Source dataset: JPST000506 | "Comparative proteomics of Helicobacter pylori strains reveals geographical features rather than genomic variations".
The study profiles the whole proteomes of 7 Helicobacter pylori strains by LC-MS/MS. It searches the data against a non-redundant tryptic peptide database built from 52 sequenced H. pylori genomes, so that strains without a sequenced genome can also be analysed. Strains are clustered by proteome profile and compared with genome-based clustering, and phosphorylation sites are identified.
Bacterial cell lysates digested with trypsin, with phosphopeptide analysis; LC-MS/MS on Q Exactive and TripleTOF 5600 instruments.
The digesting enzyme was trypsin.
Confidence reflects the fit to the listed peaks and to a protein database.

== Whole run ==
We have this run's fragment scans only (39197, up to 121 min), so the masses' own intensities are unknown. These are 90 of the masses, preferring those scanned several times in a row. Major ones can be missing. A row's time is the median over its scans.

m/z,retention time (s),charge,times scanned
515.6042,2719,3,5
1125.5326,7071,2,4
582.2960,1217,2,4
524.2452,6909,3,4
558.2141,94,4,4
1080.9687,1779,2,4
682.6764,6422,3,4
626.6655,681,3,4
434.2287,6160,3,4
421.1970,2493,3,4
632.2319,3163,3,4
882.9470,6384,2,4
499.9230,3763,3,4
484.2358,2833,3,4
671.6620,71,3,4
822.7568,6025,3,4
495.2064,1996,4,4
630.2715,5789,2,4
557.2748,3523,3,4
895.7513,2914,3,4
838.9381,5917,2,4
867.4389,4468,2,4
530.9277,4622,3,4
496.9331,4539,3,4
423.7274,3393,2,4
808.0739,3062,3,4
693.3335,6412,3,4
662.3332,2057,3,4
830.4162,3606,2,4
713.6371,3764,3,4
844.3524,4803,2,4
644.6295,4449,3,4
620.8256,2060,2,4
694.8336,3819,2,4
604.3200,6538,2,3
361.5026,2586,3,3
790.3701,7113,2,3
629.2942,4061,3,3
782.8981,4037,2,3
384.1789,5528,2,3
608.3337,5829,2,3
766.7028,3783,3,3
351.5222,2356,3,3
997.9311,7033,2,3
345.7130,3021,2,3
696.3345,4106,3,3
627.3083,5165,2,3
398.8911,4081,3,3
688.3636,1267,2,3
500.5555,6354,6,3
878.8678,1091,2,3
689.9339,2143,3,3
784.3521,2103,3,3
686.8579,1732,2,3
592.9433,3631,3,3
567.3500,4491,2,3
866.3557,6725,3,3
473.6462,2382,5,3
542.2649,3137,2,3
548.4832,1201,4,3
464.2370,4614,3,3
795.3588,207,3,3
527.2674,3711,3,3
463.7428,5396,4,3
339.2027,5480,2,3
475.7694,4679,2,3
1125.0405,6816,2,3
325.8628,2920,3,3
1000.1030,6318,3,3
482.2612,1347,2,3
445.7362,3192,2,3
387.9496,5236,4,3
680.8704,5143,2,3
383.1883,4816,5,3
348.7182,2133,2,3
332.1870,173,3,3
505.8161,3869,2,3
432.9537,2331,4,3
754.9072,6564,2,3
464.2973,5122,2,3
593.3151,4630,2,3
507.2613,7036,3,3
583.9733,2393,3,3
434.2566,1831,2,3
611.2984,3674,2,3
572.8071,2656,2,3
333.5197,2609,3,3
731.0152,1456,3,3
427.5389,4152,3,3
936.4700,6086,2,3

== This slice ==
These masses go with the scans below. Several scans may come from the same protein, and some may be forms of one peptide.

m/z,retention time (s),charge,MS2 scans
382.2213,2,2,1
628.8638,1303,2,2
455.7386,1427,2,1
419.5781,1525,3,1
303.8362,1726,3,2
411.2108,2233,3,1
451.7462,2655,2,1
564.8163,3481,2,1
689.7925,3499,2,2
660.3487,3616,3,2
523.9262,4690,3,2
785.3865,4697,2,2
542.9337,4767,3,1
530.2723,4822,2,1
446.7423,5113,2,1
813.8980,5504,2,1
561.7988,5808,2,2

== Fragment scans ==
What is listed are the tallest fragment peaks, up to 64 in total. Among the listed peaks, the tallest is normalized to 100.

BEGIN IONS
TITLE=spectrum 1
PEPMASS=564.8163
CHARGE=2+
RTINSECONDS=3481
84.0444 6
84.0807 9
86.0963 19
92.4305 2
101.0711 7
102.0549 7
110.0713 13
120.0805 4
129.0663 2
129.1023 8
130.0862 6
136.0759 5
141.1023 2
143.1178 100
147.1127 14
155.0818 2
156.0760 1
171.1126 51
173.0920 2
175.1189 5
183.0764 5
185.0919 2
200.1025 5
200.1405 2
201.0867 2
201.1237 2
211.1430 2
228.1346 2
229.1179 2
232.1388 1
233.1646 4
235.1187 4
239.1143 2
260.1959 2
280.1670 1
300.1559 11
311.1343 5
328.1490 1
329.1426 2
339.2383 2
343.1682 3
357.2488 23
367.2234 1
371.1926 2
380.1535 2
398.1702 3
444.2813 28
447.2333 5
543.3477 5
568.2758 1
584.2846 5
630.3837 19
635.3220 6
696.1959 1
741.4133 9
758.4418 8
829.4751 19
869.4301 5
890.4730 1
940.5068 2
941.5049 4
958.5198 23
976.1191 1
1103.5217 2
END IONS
Top hit: AVEAQSVSPLK (confident)
Protein: Uncharacterized protein (AA973_07015, A0A1A9HA58)
Fragment annotation: 84.0444 is E-H2O immonium | 84.0807 is K-NH3 immonium | 86.0963 is L/I immonium | 101.0711 is Q immonium | 102.0549 is E immonium | 129.1023 is y1-H2O+ | 130.0862 is y1-NH3+ | 143.1178 is a2+ | 147.1127 is y1+ | 171.1126 is b2+ | 173.0920 is EA-CO internal | 183.0764 is EA-H2O internal | 185.0919 is SP internal | 200.1025 is AQ internal | 201.0867 is EA internal | 201.1237 is VE-CO internal | 211.1430 is PL internal | 229.1179 is VE internal | 260.1959 is y2+ | 300.1559 is b3+ | 311.1343 is EAQ-H2O internal | 329.1426 is EAQ internal | 339.2383 is y3-H2O+ | 357.2488 is y3+ | 371.1926 is b4+ | 444.2813 is y4+ | 543.3477 is y5+ | 568.2758 is b6-H2O+ | 630.3837 is y6+ | 741.4133 is y7-NH3+ | 758.4418 is y7+ | 829.4751 is y8+ | 869.4301 is b9+ | 940.5068 is y9-H2O+ | 941.5049 is y9-NH3+ | 958.5198 is y9+

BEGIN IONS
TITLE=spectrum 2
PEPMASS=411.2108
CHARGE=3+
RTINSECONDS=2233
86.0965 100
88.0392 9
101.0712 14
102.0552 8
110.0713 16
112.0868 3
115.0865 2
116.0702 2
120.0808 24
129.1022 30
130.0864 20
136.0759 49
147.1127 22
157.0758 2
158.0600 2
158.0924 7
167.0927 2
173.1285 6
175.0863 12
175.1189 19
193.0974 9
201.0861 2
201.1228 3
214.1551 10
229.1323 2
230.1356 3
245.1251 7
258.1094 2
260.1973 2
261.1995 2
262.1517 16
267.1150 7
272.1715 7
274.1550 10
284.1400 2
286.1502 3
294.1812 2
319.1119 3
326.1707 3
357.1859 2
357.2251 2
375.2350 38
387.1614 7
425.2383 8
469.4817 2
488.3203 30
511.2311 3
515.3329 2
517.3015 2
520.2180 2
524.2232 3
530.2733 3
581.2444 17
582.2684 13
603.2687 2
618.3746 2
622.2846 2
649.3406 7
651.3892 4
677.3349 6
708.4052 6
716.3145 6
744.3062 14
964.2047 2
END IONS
Top hit: DDRHGYILSR (confident)
Protein: Fumarate reductase flavoprotein subunit (frdA, O06913)
Fragment annotation: 86.0965 is L/I immonium | 88.0392 is a1+ | 110.0713 is H immonium | 112.0868 is R-NH3 immonium | 136.0759 is Y immonium | 158.0924 is y1-NH3+ | 173.1285 is LS-CO internal | 175.1189 is y1+ | 201.1228 is LS internal | 245.1251 is y2-NH3+ | 262.1517 is y2+ | 357.2251 is y3-H2O+ | 375.2350 is y3+ | 387.1614 is b3+ | 488.3203 is y4+ | 524.2232 is b4+ | 581.2444 is b5+ | 651.3892 is y5+ | 708.4052 is y6+ | 716.3145 is a6+ | 744.3062 is b6+

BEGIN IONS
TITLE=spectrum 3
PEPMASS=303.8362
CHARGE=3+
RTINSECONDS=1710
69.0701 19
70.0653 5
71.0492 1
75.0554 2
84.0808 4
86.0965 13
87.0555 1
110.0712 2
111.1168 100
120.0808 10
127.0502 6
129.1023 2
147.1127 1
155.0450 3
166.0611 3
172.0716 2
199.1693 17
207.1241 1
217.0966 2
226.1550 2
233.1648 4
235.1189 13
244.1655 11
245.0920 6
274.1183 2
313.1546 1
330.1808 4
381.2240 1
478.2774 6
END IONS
Top hit: GNFIPHPK (confident)
Protein: Fumarate reductase flavoprotein subunit (frdA, O06913)
Fragment annotation: 70.0653 is P immonium | 84.0808 is K-NH3 immonium | 86.0965 is L/I immonium | 87.0555 is N immonium | 110.0712 is H immonium | 120.0808 is F immonium | 129.1023 is y1-H2O+ | 147.1127 is y1+ | 155.0450 is b2-NH3+ | 172.0716 is b2+ | 226.1550 is y2-H2O+ | 244.1655 is y2+ | 381.2240 is y3+ | 478.2774 is y4+

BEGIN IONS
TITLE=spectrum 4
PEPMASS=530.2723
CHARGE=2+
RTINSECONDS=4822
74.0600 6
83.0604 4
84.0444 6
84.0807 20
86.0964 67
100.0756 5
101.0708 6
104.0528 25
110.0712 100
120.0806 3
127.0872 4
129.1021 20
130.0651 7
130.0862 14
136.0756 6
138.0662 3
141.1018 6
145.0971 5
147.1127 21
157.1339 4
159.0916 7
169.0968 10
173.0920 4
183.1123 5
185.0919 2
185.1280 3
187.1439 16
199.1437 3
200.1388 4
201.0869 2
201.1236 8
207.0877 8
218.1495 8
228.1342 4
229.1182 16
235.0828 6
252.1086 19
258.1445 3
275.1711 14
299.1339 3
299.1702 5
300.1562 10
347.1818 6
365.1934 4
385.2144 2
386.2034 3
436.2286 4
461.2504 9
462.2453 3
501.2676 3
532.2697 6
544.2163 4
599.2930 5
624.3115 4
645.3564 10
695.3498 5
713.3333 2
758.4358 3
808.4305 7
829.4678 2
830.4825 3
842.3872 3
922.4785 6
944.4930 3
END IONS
Top hit: HNLAYWGAK (confident)
Protein: Heme chaperone HemW (EC547_05575, A0AB37UYU3)
Fragment annotation: 84.0807 is K-NH3 immonium | 86.0964 is L/I immonium | 110.0712 is H immonium | 129.1021 is y1-H2O+ | 130.0862 is y1-NH3+ | 136.0756 is Y immonium | 147.1127 is y1+ | 157.1339 is LA-CO internal | 159.0916 is W immonium | 185.1280 is LA internal | 200.1388 is y2-H2O+ | 201.1236 is y2-NH3+ | 218.1495 is y2+ | 228.1342 is NL internal | 235.0828 is b2-NH3+ | 252.1086 is b2+ | 258.1445 is y3-NH3+ | 275.1711 is y3+ | 299.1702 is NLA internal | 347.1818 is b3-H2O+ | 365.1934 is b3+ | 436.2286 is b4+ | 461.2504 is y4+ | 599.2930 is b5+ | 624.3115 is y5+ | 695.3498 is y6+ | 808.4305 is y7+ | 842.3872 is b7+ | 922.4785 is y8+

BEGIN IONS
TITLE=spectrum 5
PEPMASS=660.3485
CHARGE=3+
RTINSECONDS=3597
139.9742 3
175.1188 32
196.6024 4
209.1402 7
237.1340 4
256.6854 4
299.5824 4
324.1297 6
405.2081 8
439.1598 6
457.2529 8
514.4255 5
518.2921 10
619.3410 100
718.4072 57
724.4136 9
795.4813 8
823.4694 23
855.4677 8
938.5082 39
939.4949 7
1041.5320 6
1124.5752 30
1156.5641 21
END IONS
Top hit: KGDRPAVVN(+0.98)GEHVTITER (confident)
Protein: Fumarate reductase flavoprotein subunit (frdA, O06913)
Fragment annotation: 175.1188 is y1+ | 209.1402 is HV-CO internal | 237.1340 is HV internal | 324.1297 is GEH internal | 405.2081 is y3+ | 439.1598 is N(+0.98)GEH internal | 457.2529 is b4+ | 518.2921 is y4+ | 619.3410 is y5+ | 718.4072 is y6+ | 724.4136 is b7+ | 795.4813 is a8+ | 823.4694 is b8+ | 855.4677 is y7+ | 938.5082 is b9+ | 1041.5320 is y9+ | 1124.5752 is b11+ | 1156.5641 is y10+

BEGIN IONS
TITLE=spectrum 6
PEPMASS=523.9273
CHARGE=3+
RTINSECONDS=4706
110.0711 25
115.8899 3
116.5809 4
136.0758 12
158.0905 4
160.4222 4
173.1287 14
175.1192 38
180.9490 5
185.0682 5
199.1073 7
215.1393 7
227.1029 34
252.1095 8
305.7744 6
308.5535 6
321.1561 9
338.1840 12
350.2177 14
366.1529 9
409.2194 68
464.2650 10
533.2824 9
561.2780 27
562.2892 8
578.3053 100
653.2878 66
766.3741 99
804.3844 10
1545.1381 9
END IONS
Top hit: VLHNNPELEDAYR (confident)
Protein: Fumarate reductase flavoprotein subunit (frdA, O06913)
Fragment annotation: 110.0711 is H immonium | 136.0758 is Y immonium | 158.0905 is y1-NH3+ | 175.1192 is y1+ | 199.1073 is PE-CO internal | 227.1029 is PE internal | 252.1095 is HN internal | 321.1561 is y2-NH3+ | 338.1840 is y2+ | 350.2177 is b3+ | 366.1529 is HNN internal | 409.2194 is y3+ | 464.2650 is b4+ | 561.2780 is b5-NH3+ | 578.3053 is b5+ | 653.2878 is y5+ | 766.3741 is y6+

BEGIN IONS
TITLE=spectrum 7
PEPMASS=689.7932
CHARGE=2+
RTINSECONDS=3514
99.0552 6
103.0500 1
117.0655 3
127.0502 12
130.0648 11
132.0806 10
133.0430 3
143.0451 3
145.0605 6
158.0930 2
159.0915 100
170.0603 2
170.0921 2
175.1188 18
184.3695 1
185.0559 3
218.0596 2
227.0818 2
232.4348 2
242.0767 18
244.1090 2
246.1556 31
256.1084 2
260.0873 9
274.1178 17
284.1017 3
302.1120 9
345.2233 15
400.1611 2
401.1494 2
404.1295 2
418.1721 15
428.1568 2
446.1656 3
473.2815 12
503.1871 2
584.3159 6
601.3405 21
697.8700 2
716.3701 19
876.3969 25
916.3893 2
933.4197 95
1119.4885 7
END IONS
Top hit: GSDWGC(+57.02)DQQVAR (confident)
Protein: Fumarate reductase flavoprotein subunit (frdA, O06913)
Fragment annotation: 117.0655 is a2+ | 127.0502 is b2-H2O+ | 133.0430 is C(cam) immonium | 145.0605 is b2+ | 158.0930 is y1-NH3+ | 159.0915 is W immonium | 175.1188 is y1+ | 218.0596 is GC(+57.02) internal | 242.0767 is b3-H2O+ | 244.1090 is WG internal | 246.1556 is y2+ | 260.0873 is b3+ | 274.1178 is DW-CO internal | 302.1120 is DW internal | 345.2233 is y3+ | 418.1721 is a4+ | 428.1568 is b4-H2O+ | 446.1656 is b4+ | 473.2815 is y4+ | 503.1871 is b5+ | 584.3159 is y5-NH3+ | 601.3405 is y5+ | 716.3701 is y6+ | 876.3969 is y7+ | 916.3893 is y8-NH3+ | 933.4197 is y8+ | 1119.4885 is y9+

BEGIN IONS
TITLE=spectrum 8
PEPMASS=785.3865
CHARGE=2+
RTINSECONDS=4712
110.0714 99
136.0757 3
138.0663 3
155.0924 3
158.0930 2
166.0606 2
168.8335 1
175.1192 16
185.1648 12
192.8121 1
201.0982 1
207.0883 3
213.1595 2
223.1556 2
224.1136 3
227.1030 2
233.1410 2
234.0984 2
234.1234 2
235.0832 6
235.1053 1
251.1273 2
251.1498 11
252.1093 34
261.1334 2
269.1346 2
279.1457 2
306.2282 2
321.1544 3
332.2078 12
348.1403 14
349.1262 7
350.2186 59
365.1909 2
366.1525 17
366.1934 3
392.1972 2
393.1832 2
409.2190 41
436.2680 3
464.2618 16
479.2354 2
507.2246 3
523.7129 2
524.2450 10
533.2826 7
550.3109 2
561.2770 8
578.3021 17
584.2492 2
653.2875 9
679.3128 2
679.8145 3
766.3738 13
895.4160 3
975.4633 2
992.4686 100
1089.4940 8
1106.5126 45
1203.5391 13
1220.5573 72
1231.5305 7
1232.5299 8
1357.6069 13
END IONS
The same neutral mass as scan 6, at another charge and at about the same time. Shared peaks include scan 6's b3+, b4+, b5+, y1+, y3+, y5+ and y6+.
Top hit: VLHNNPELEDAYR (confident)
Protein: Fumarate reductase flavoprotein subunit (frdA, O06913)
Fragment annotation: 110.0714 is H immonium | 136.0757 is Y immonium | 158.0930 is y1-NH3+ | 175.1192 is y1+ | 185.1648 is a2+ | 213.1595 is b2+ | 223.1556 is LH-CO internal | 224.1136 is HN-CO internal | 227.1030 is PE internal | 251.1498 is LH internal | 252.1093 is HN internal | 321.1544 is y2-NH3+ | 332.2078 is b3-H2O+ | 350.2186 is b3+ | 365.1909 is LHN internal | 366.1525 is HNN internal | 392.1972 is y3-NH3+ | 409.2190 is y3+ | 436.2680 is a4+ | 464.2618 is b4+ | 479.2354 is LHNN internal | 507.2246 is y4-NH3+ | 524.2450 is y4+ | 550.3109 is a5+ | 561.2770 is b5-NH3+ | 578.3021 is b5+ | 653.2875 is y5+ | 679.3128 is y11++ | 679.8145 is y11++ 13C | 766.3738 is y6+ | 895.4160 is y7+ | 992.4686 is y8+ | 1089.4940 is y9-NH3+ | 1106.5126 is y9+ | 1220.5573 is y10+ | 1357.6069 is y11+

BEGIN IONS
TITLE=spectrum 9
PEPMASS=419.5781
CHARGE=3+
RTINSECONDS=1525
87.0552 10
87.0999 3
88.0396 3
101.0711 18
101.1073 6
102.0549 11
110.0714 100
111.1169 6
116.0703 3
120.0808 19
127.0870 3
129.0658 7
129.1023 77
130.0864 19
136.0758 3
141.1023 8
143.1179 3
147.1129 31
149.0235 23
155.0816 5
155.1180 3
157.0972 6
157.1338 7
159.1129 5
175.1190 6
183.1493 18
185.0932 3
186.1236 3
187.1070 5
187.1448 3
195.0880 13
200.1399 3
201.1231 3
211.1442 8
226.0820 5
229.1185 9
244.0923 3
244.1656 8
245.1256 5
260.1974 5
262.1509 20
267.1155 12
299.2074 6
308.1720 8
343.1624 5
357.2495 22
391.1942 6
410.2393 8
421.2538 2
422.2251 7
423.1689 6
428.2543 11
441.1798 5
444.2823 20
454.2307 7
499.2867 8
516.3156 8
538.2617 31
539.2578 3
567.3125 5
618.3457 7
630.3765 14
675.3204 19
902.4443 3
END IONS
Relative to scan 1, the neutral mass is about 128.09 Da heavier. The peaks in common include that scan's y1+, y2+, y3+, y4+ and y6+. Moved by the same mass: that scan's b2+ to 299.2074 (b3+ here), b3+ to 428.2543 (b4+ here), b4+ to 499.2867 (b5+ here).
Top hit: KAVEAQSVSPLK (confident)
Protein: Uncharacterized protein (AA973_07015, A0A1A9HA58)
Fragment annotation: 101.0711 is Q immonium | 101.1073 is a1+ | 102.0549 is E immonium | 129.1023 is y1-H2O+ | 130.0864 is y1-NH3+ | 141.1023 is b3-H2O++ | 147.1129 is y1+ | 200.1399 is b2+ | 260.1974 is y2+ | 299.2074 is b3+ | 357.2495 is y3+ | 410.2393 is b4-H2O+ | 428.2543 is b4+ | 444.2823 is y4+ | 499.2867 is b5+ | 630.3765 is y6+

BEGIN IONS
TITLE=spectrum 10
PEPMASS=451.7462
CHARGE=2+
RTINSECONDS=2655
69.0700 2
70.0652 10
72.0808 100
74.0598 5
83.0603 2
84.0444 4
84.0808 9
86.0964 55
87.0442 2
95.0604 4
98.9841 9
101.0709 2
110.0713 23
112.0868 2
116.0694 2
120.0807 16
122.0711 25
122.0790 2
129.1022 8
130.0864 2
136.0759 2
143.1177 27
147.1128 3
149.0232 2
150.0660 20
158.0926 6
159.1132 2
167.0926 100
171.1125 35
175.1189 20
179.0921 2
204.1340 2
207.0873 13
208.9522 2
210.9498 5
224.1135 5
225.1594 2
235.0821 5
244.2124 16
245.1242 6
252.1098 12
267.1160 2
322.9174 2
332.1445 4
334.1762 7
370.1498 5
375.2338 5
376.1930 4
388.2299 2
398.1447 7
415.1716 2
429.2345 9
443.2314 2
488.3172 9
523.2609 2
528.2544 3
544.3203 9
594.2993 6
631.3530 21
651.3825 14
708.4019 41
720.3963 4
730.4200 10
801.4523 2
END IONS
Top hit: (+57.02)-HGYILSR (possible) or H(+57.02)GYILSR (possible)
These differ only in where the modification sits.
Protein: Fumarate reductase flavoprotein subunit (frdA, O06913)
Fragment annotation under the best match: 86.0964 is L/I immonium | 110.0713 is H immonium | 112.0868 is R-NH3 immonium | 136.0759 is Y immonium | 158.0926 is y1-NH3+ | 167.0926 is a1+ | 175.1189 is y1+ | 224.1135 is a2+ | 245.1242 is y2-NH3+ | 252.1098 is b2+ | 334.1762 is GYI internal | 375.2338 is y3+ | 415.1716 is b3+ | 443.2314 is parent-NH3++ | 488.3172 is y4+ | 528.2544 is b4+ | 651.3825 is y5+ | 708.4019 is y6+

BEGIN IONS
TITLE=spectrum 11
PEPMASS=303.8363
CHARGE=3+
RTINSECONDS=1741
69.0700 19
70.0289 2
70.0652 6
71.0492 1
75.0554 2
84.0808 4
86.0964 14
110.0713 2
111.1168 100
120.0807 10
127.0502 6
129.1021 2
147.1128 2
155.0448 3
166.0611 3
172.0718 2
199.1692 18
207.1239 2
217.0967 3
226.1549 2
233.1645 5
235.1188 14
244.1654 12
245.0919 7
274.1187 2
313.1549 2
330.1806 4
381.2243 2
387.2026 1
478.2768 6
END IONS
The same precursor as scan 3. Shared peaks include that scan's b2+, y1+, y2+, y3+ and y4+.
Top hit: GNFIPHPK (confident)
Protein: Fumarate reductase flavoprotein subunit (frdA, O06913)
Fragment annotation: 70.0652 is P immonium | 84.0808 is K-NH3 immonium | 86.0964 is L/I immonium | 110.0713 is H immonium | 120.0807 is F immonium | 129.1021 is y1-H2O+ | 147.1128 is y1+ | 155.0448 is b2-NH3+ | 172.0718 is b2+ | 226.1549 is y2-H2O+ | 244.1654 is y2+ | 381.2243 is y3+ | 478.2768 is y4+

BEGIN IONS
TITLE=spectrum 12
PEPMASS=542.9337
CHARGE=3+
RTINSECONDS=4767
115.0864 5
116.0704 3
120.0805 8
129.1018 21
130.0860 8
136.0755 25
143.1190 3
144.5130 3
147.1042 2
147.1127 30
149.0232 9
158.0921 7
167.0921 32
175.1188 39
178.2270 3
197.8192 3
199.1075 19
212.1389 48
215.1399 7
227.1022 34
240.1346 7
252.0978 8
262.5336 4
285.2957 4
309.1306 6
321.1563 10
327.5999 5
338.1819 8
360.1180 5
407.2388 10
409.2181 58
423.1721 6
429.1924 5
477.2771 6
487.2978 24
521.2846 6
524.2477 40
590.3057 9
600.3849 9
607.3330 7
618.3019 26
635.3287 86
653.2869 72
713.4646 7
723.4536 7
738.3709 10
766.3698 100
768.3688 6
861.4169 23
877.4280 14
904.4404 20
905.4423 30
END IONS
Top hit: (+57.02)-VLHNNPELEDAYR (possible) or VLH(+57.02)NNPELEDAYR (unlikely)
These differ only in where the modification sits.
Protein: Fumarate reductase flavoprotein subunit (frdA, O06913), if the peptide is right
Fragment annotation under the best match: 129.1018 is a1+ | 136.0755 is Y immonium | 158.0921 is y1-NH3+ | 175.1188 is y1+ | 199.1075 is PE-CO internal | 227.1022 is PE internal | 321.1563 is y2-NH3+ | 338.1819 is y2+ | 407.2388 is b3+ | 409.2181 is y3+ | 521.2846 is b4+ | 524.2477 is y4+ | 607.3330 is a5+ | 618.3019 is b5-NH3+ | 635.3287 is b5+ | 653.2869 is y5+ | 766.3698 is y6+ | 861.4169 is b7+

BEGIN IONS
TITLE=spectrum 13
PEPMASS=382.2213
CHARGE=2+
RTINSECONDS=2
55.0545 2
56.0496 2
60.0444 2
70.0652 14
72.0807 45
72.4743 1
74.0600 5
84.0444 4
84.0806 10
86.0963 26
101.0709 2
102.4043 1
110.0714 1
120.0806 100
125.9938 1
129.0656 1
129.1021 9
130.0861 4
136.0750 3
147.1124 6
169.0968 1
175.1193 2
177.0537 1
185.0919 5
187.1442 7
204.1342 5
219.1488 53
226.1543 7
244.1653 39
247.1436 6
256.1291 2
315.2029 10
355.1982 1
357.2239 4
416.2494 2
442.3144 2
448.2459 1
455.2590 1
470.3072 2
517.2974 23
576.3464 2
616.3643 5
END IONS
Top hit: FVTTAPK (confident)
Protein: Fumarate reductase flavoprotein subunit (frdA, O06913)
Fragment annotation: 70.0652 is P immonium | 72.0807 is V immonium | 74.0600 is T immonium | 84.0806 is K-NH3 immonium | 120.0806 is F immonium | 129.1021 is y1-H2O+ | 130.0861 is y1-NH3+ | 147.1124 is y1+ | 169.0968 is AP internal | 219.1488 is a2+ | 226.1543 is y2-H2O+ | 244.1653 is y2+ | 247.1436 is b2+ | 315.2029 is y3+ | 416.2494 is y4+ | 517.2974 is y5+ | 616.3643 is y6+

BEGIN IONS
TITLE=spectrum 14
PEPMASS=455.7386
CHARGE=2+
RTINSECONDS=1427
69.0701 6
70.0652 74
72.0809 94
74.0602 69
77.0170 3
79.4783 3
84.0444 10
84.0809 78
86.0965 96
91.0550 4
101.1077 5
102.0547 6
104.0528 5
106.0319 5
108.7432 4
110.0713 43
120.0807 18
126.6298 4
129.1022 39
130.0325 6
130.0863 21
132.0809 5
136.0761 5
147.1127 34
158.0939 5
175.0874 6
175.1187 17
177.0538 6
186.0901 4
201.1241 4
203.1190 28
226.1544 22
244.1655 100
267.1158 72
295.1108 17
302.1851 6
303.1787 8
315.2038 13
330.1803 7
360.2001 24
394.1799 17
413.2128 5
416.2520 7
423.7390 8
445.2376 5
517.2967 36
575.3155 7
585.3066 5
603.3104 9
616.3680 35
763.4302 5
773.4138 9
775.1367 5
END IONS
Compared with scan 13, this peptide measures about 147.03 Da heavier. The peaks in common include that scan's y1+, y2+, y3+, y4+, y5+ and y6+. Moved by the same mass: that scan's b2+ to 394.1799 (b3+ here).
Top hit: M(+15.99)FVTTAPK (confident)
Protein: Fumarate reductase flavoprotein subunit (frdA, O06913)
Fragment annotation: 70.0652 is P immonium | 72.0809 is V immonium | 74.0602 is T immonium | 84.0809 is K-NH3 immonium | 101.1077 is K immonium | 104.0528 is M immonium | 120.0807 is F immonium | 129.1022 is y1-H2O+ | 130.0863 is y1-NH3+ | 147.1127 is y1+ | 201.1241 is VT internal | 226.1544 is y2-H2O+ | 244.1655 is y2+ | 267.1158 is a2+ | 295.1108 is b2+ | 315.2038 is y3+ | 330.1803 is b3-CH4SO+ | 394.1799 is b3+ | 416.2520 is y4+ | 423.7390 is parent-CH4SO++ | 517.2967 is y5+ | 603.3104 is b6-CH4SO+ | 616.3680 is y6+ | 763.4302 is y7+

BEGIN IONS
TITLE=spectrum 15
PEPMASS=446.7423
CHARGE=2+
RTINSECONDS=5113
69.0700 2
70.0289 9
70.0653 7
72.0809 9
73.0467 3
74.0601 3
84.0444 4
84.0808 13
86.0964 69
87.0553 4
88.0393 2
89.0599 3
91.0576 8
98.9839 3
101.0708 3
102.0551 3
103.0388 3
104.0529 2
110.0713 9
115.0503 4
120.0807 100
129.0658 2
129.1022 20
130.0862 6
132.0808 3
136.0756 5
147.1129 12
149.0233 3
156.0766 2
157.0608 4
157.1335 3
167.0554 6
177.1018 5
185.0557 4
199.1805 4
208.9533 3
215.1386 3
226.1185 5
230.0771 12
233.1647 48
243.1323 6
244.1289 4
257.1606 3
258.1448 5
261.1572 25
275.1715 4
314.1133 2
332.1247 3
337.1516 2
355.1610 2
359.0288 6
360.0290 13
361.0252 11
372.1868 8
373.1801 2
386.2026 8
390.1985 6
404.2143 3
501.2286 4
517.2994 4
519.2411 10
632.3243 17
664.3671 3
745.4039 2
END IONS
Top hit: FLIEENK (confident)
Protein: Heme chaperone HemW (EC547_05575, A0AB37UYU3)
Fragment annotation: 84.0444 is E-H2O immonium | 84.0808 is K-NH3 immonium | 86.0964 is L/I immonium | 87.0553 is N immonium | 102.0551 is E immonium | 120.0807 is F immonium | 129.1022 is y1-H2O+ | 130.0862 is y1-NH3+ | 147.1129 is y1+ | 215.1386 is IE-CO internal | 233.1647 is a2+ | 243.1323 is IE internal | 244.1289 is y2-NH3+ | 261.1572 is b2+ | 372.1868 is y3-H2O+ | 390.1985 is y3+ | 501.2286 is y4-H2O+ | 519.2411 is y4+ | 632.3243 is b5+ | 745.4039 is y6+

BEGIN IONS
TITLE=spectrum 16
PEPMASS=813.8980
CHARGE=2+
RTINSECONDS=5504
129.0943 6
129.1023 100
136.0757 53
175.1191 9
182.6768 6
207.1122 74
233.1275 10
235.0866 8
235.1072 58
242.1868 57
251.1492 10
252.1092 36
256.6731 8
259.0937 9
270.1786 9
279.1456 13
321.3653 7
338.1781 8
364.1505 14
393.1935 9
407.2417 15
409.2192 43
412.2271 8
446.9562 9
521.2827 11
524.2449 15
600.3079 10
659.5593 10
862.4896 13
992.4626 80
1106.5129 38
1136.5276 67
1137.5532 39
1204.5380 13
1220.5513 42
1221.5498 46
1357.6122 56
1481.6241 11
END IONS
Relative to scan 6, this peptide measures about 57.02 Da heavier. The peaks in common include that scan's y1+, y2+ and y3+. Shifted by that mass: scan 6's b3+ to 407.2417, b4+ to 521.2827.
Top hit: (+57.02)-VLHNNPELEDAYR (possible) or VLH(+57.02)NNPELEDAYR (unlikely)
These differ only in where the modification sits.
Protein: Fumarate reductase flavoprotein subunit (frdA, O06913), if the peptide is right
Fragment annotation under the best match: 129.1023 is a1+ | 136.0757 is Y immonium | 175.1191 is y1+ | 207.1122 is AY-CO internal | 235.1072 is AY internal | 242.1868 is a2+ | 251.1492 is LH internal | 252.1092 is HN internal | 270.1786 is b2+ | 338.1781 is y2+ | 407.2417 is b3+ | 409.2192 is y3+ | 521.2827 is b4+ | 524.2449 is y4+ | 992.4626 is y8+ | 1106.5129 is y9+ | 1220.5513 is y10+ | 1221.5498 is y10+ 13C | 1357.6122 is y11+

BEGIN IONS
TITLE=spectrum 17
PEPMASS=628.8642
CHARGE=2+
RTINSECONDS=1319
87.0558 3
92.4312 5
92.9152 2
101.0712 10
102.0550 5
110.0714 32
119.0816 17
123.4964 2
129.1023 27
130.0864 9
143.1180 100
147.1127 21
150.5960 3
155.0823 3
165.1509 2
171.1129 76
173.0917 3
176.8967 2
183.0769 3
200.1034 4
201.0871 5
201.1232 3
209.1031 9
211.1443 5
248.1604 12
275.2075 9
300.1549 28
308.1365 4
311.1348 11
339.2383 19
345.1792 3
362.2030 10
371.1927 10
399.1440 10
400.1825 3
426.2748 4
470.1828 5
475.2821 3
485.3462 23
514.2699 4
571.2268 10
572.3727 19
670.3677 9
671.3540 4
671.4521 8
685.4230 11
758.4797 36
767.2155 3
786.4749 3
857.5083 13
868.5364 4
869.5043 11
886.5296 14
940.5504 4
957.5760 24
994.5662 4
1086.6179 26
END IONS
Compared with scan 1, the neutral mass is about 128.10 Da heavier. Shared peaks include scan 1's b2+, b3+, b4+ and y1+. Moved by the same mass: that scan's y3+ to 485.3462 (y4+ here), y4+ to 572.3727 (y5+ here), y5+ to 671.4521 (y6+ here), y6+ to 758.4797 (y7+ here), y7+ to 886.5296 (y8+ here).
Top hit: AVEAQSVSPLKK (confident)
Protein: Uncharacterized protein (AA973_07015, A0A1A9HA58)
Fragment annotation: 101.0712 is Q immonium | 102.0550 is E immonium | 129.1023 is y1-H2O+ | 130.0864 is y1-NH3+ | 143.1180 is a2+ | 147.1127 is y1+ | 171.1129 is b2+ | 173.0917 is EA-CO internal | 183.0769 is EA-H2O internal | 200.1034 is AQ internal | 201.0871 is EA internal | 211.1443 is PL internal | 275.2075 is y2+ | 300.1549 is b3+ | 339.2383 is PLK internal | 371.1927 is b4+ | 426.2748 is SPLK internal | 485.3462 is y4+ | 572.3727 is y5+ | 671.4521 is y6+ | 758.4797 is y7+ | 868.5364 is y8-H2O+ | 869.5043 is y8-NH3+ | 886.5296 is y8+ | 940.5504 is y9-NH3+ | 957.5760 is y9+ | 1086.6179 is y10+

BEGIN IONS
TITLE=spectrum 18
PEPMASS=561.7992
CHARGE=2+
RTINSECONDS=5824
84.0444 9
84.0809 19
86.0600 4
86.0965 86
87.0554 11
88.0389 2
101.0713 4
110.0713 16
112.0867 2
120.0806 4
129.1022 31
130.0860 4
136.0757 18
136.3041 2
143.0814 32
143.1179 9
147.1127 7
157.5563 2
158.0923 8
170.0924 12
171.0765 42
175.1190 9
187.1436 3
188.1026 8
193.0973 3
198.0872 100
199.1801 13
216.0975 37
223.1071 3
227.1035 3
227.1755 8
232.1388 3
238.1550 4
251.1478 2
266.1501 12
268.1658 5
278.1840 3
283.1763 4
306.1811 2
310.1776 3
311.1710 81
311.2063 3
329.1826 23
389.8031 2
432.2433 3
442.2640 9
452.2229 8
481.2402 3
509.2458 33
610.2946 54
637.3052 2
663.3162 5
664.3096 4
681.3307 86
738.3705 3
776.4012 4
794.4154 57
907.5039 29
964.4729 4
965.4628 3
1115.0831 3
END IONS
Top hit: (+57.02)-GTLLATGGYGR (likely)
Protein: Fumarate reductase flavoprotein subunit (frdA, O06913), if the peptide is right
Fragment annotation: 86.0965 is L/I immonium | 87.0554 is a1+ | 112.0867 is R-NH3 immonium | 136.0757 is Y immonium | 158.0923 is y1-NH3+ | 175.1190 is y1+ | 188.1026 is a2+ | 198.0872 is b2-H2O+ | 199.1801 is LL-CO internal | 216.0975 is b2+ | 227.1755 is LL internal | 232.1388 is y2+ | 311.1710 is b3-H2O+ | 329.1826 is b3+ | 442.2640 is b4+ | 452.2229 is y4+ | 509.2458 is y5+ | 610.2946 is y6+ | 663.3162 is y7-H2O+ | 664.3096 is y7-NH3+ | 681.3307 is y7+ | 776.4012 is y8-H2O+ | 794.4154 is y8+ | 907.5039 is y9+

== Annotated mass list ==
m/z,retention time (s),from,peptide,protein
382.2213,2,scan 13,FVTTAPK,frdA
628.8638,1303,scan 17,AVEAQSVSPLKK,Uncharacterized protein (A0A1A9HA58)
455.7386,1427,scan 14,M(+15.99)FVTTAPK,frdA
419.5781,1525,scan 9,KAVEAQSVSPLK,Uncharacterized protein (A0A1A9HA58)
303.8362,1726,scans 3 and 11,GNFIPHPK,frdA
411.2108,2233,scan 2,DDRHGYILSR,frdA
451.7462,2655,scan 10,(+57.02)-HGYILSR (site uncertain),frdA
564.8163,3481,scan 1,AVEAQSVSPLK,Uncharacterized protein (A0A1A9HA58)
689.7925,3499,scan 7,GSDWGC(+57.02)DQQVAR,frdA
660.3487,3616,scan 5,KGDRPAVVN(+0.98)GEHVTITER,frdA
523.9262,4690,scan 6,VLHNNPELEDAYR,frdA
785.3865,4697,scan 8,VLHNNPELEDAYR,frdA
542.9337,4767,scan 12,(+57.02)-VLHNNPELEDAYR (only a guess),"frdA, if the peptide is right"
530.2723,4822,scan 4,HNLAYWGAK,Heme chaperone HemW (A0AB37UYU3)
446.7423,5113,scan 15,FLIEENK,Heme chaperone HemW (A0AB37UYU3)
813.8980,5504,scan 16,(+57.02)-VLHNNPELEDAYR (uncertain),"frdA, if the peptide is right"
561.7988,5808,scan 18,(+57.02)-GTLLATGGYGR (uncertain),"frdA, if the peptide is right"

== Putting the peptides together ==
- Scans 1, 9 and 17: 3 peptides of Uncharacterized protein (AA973_07015, A0A1A9HA58). These scans cover residues 213-225 of its 225 residues.
- Scans 2, 3, 5, 6, 7, 8, 10, 11, 13 and 14: 8 peptides of Fumarate reductase flavoprotein subunit (frdA, O06913). These scans cover residues 76-95, 112-139, 537-549 and 628-635 of its 714 residues. Scans 12, 16 and 18 may belong here too.
- Scans 4 and 15: 2 peptides of Heme chaperone HemW (EC547_05575, A0AB37UYU3). These scans cover residues 243-251 and 322-328 of its 352 residues.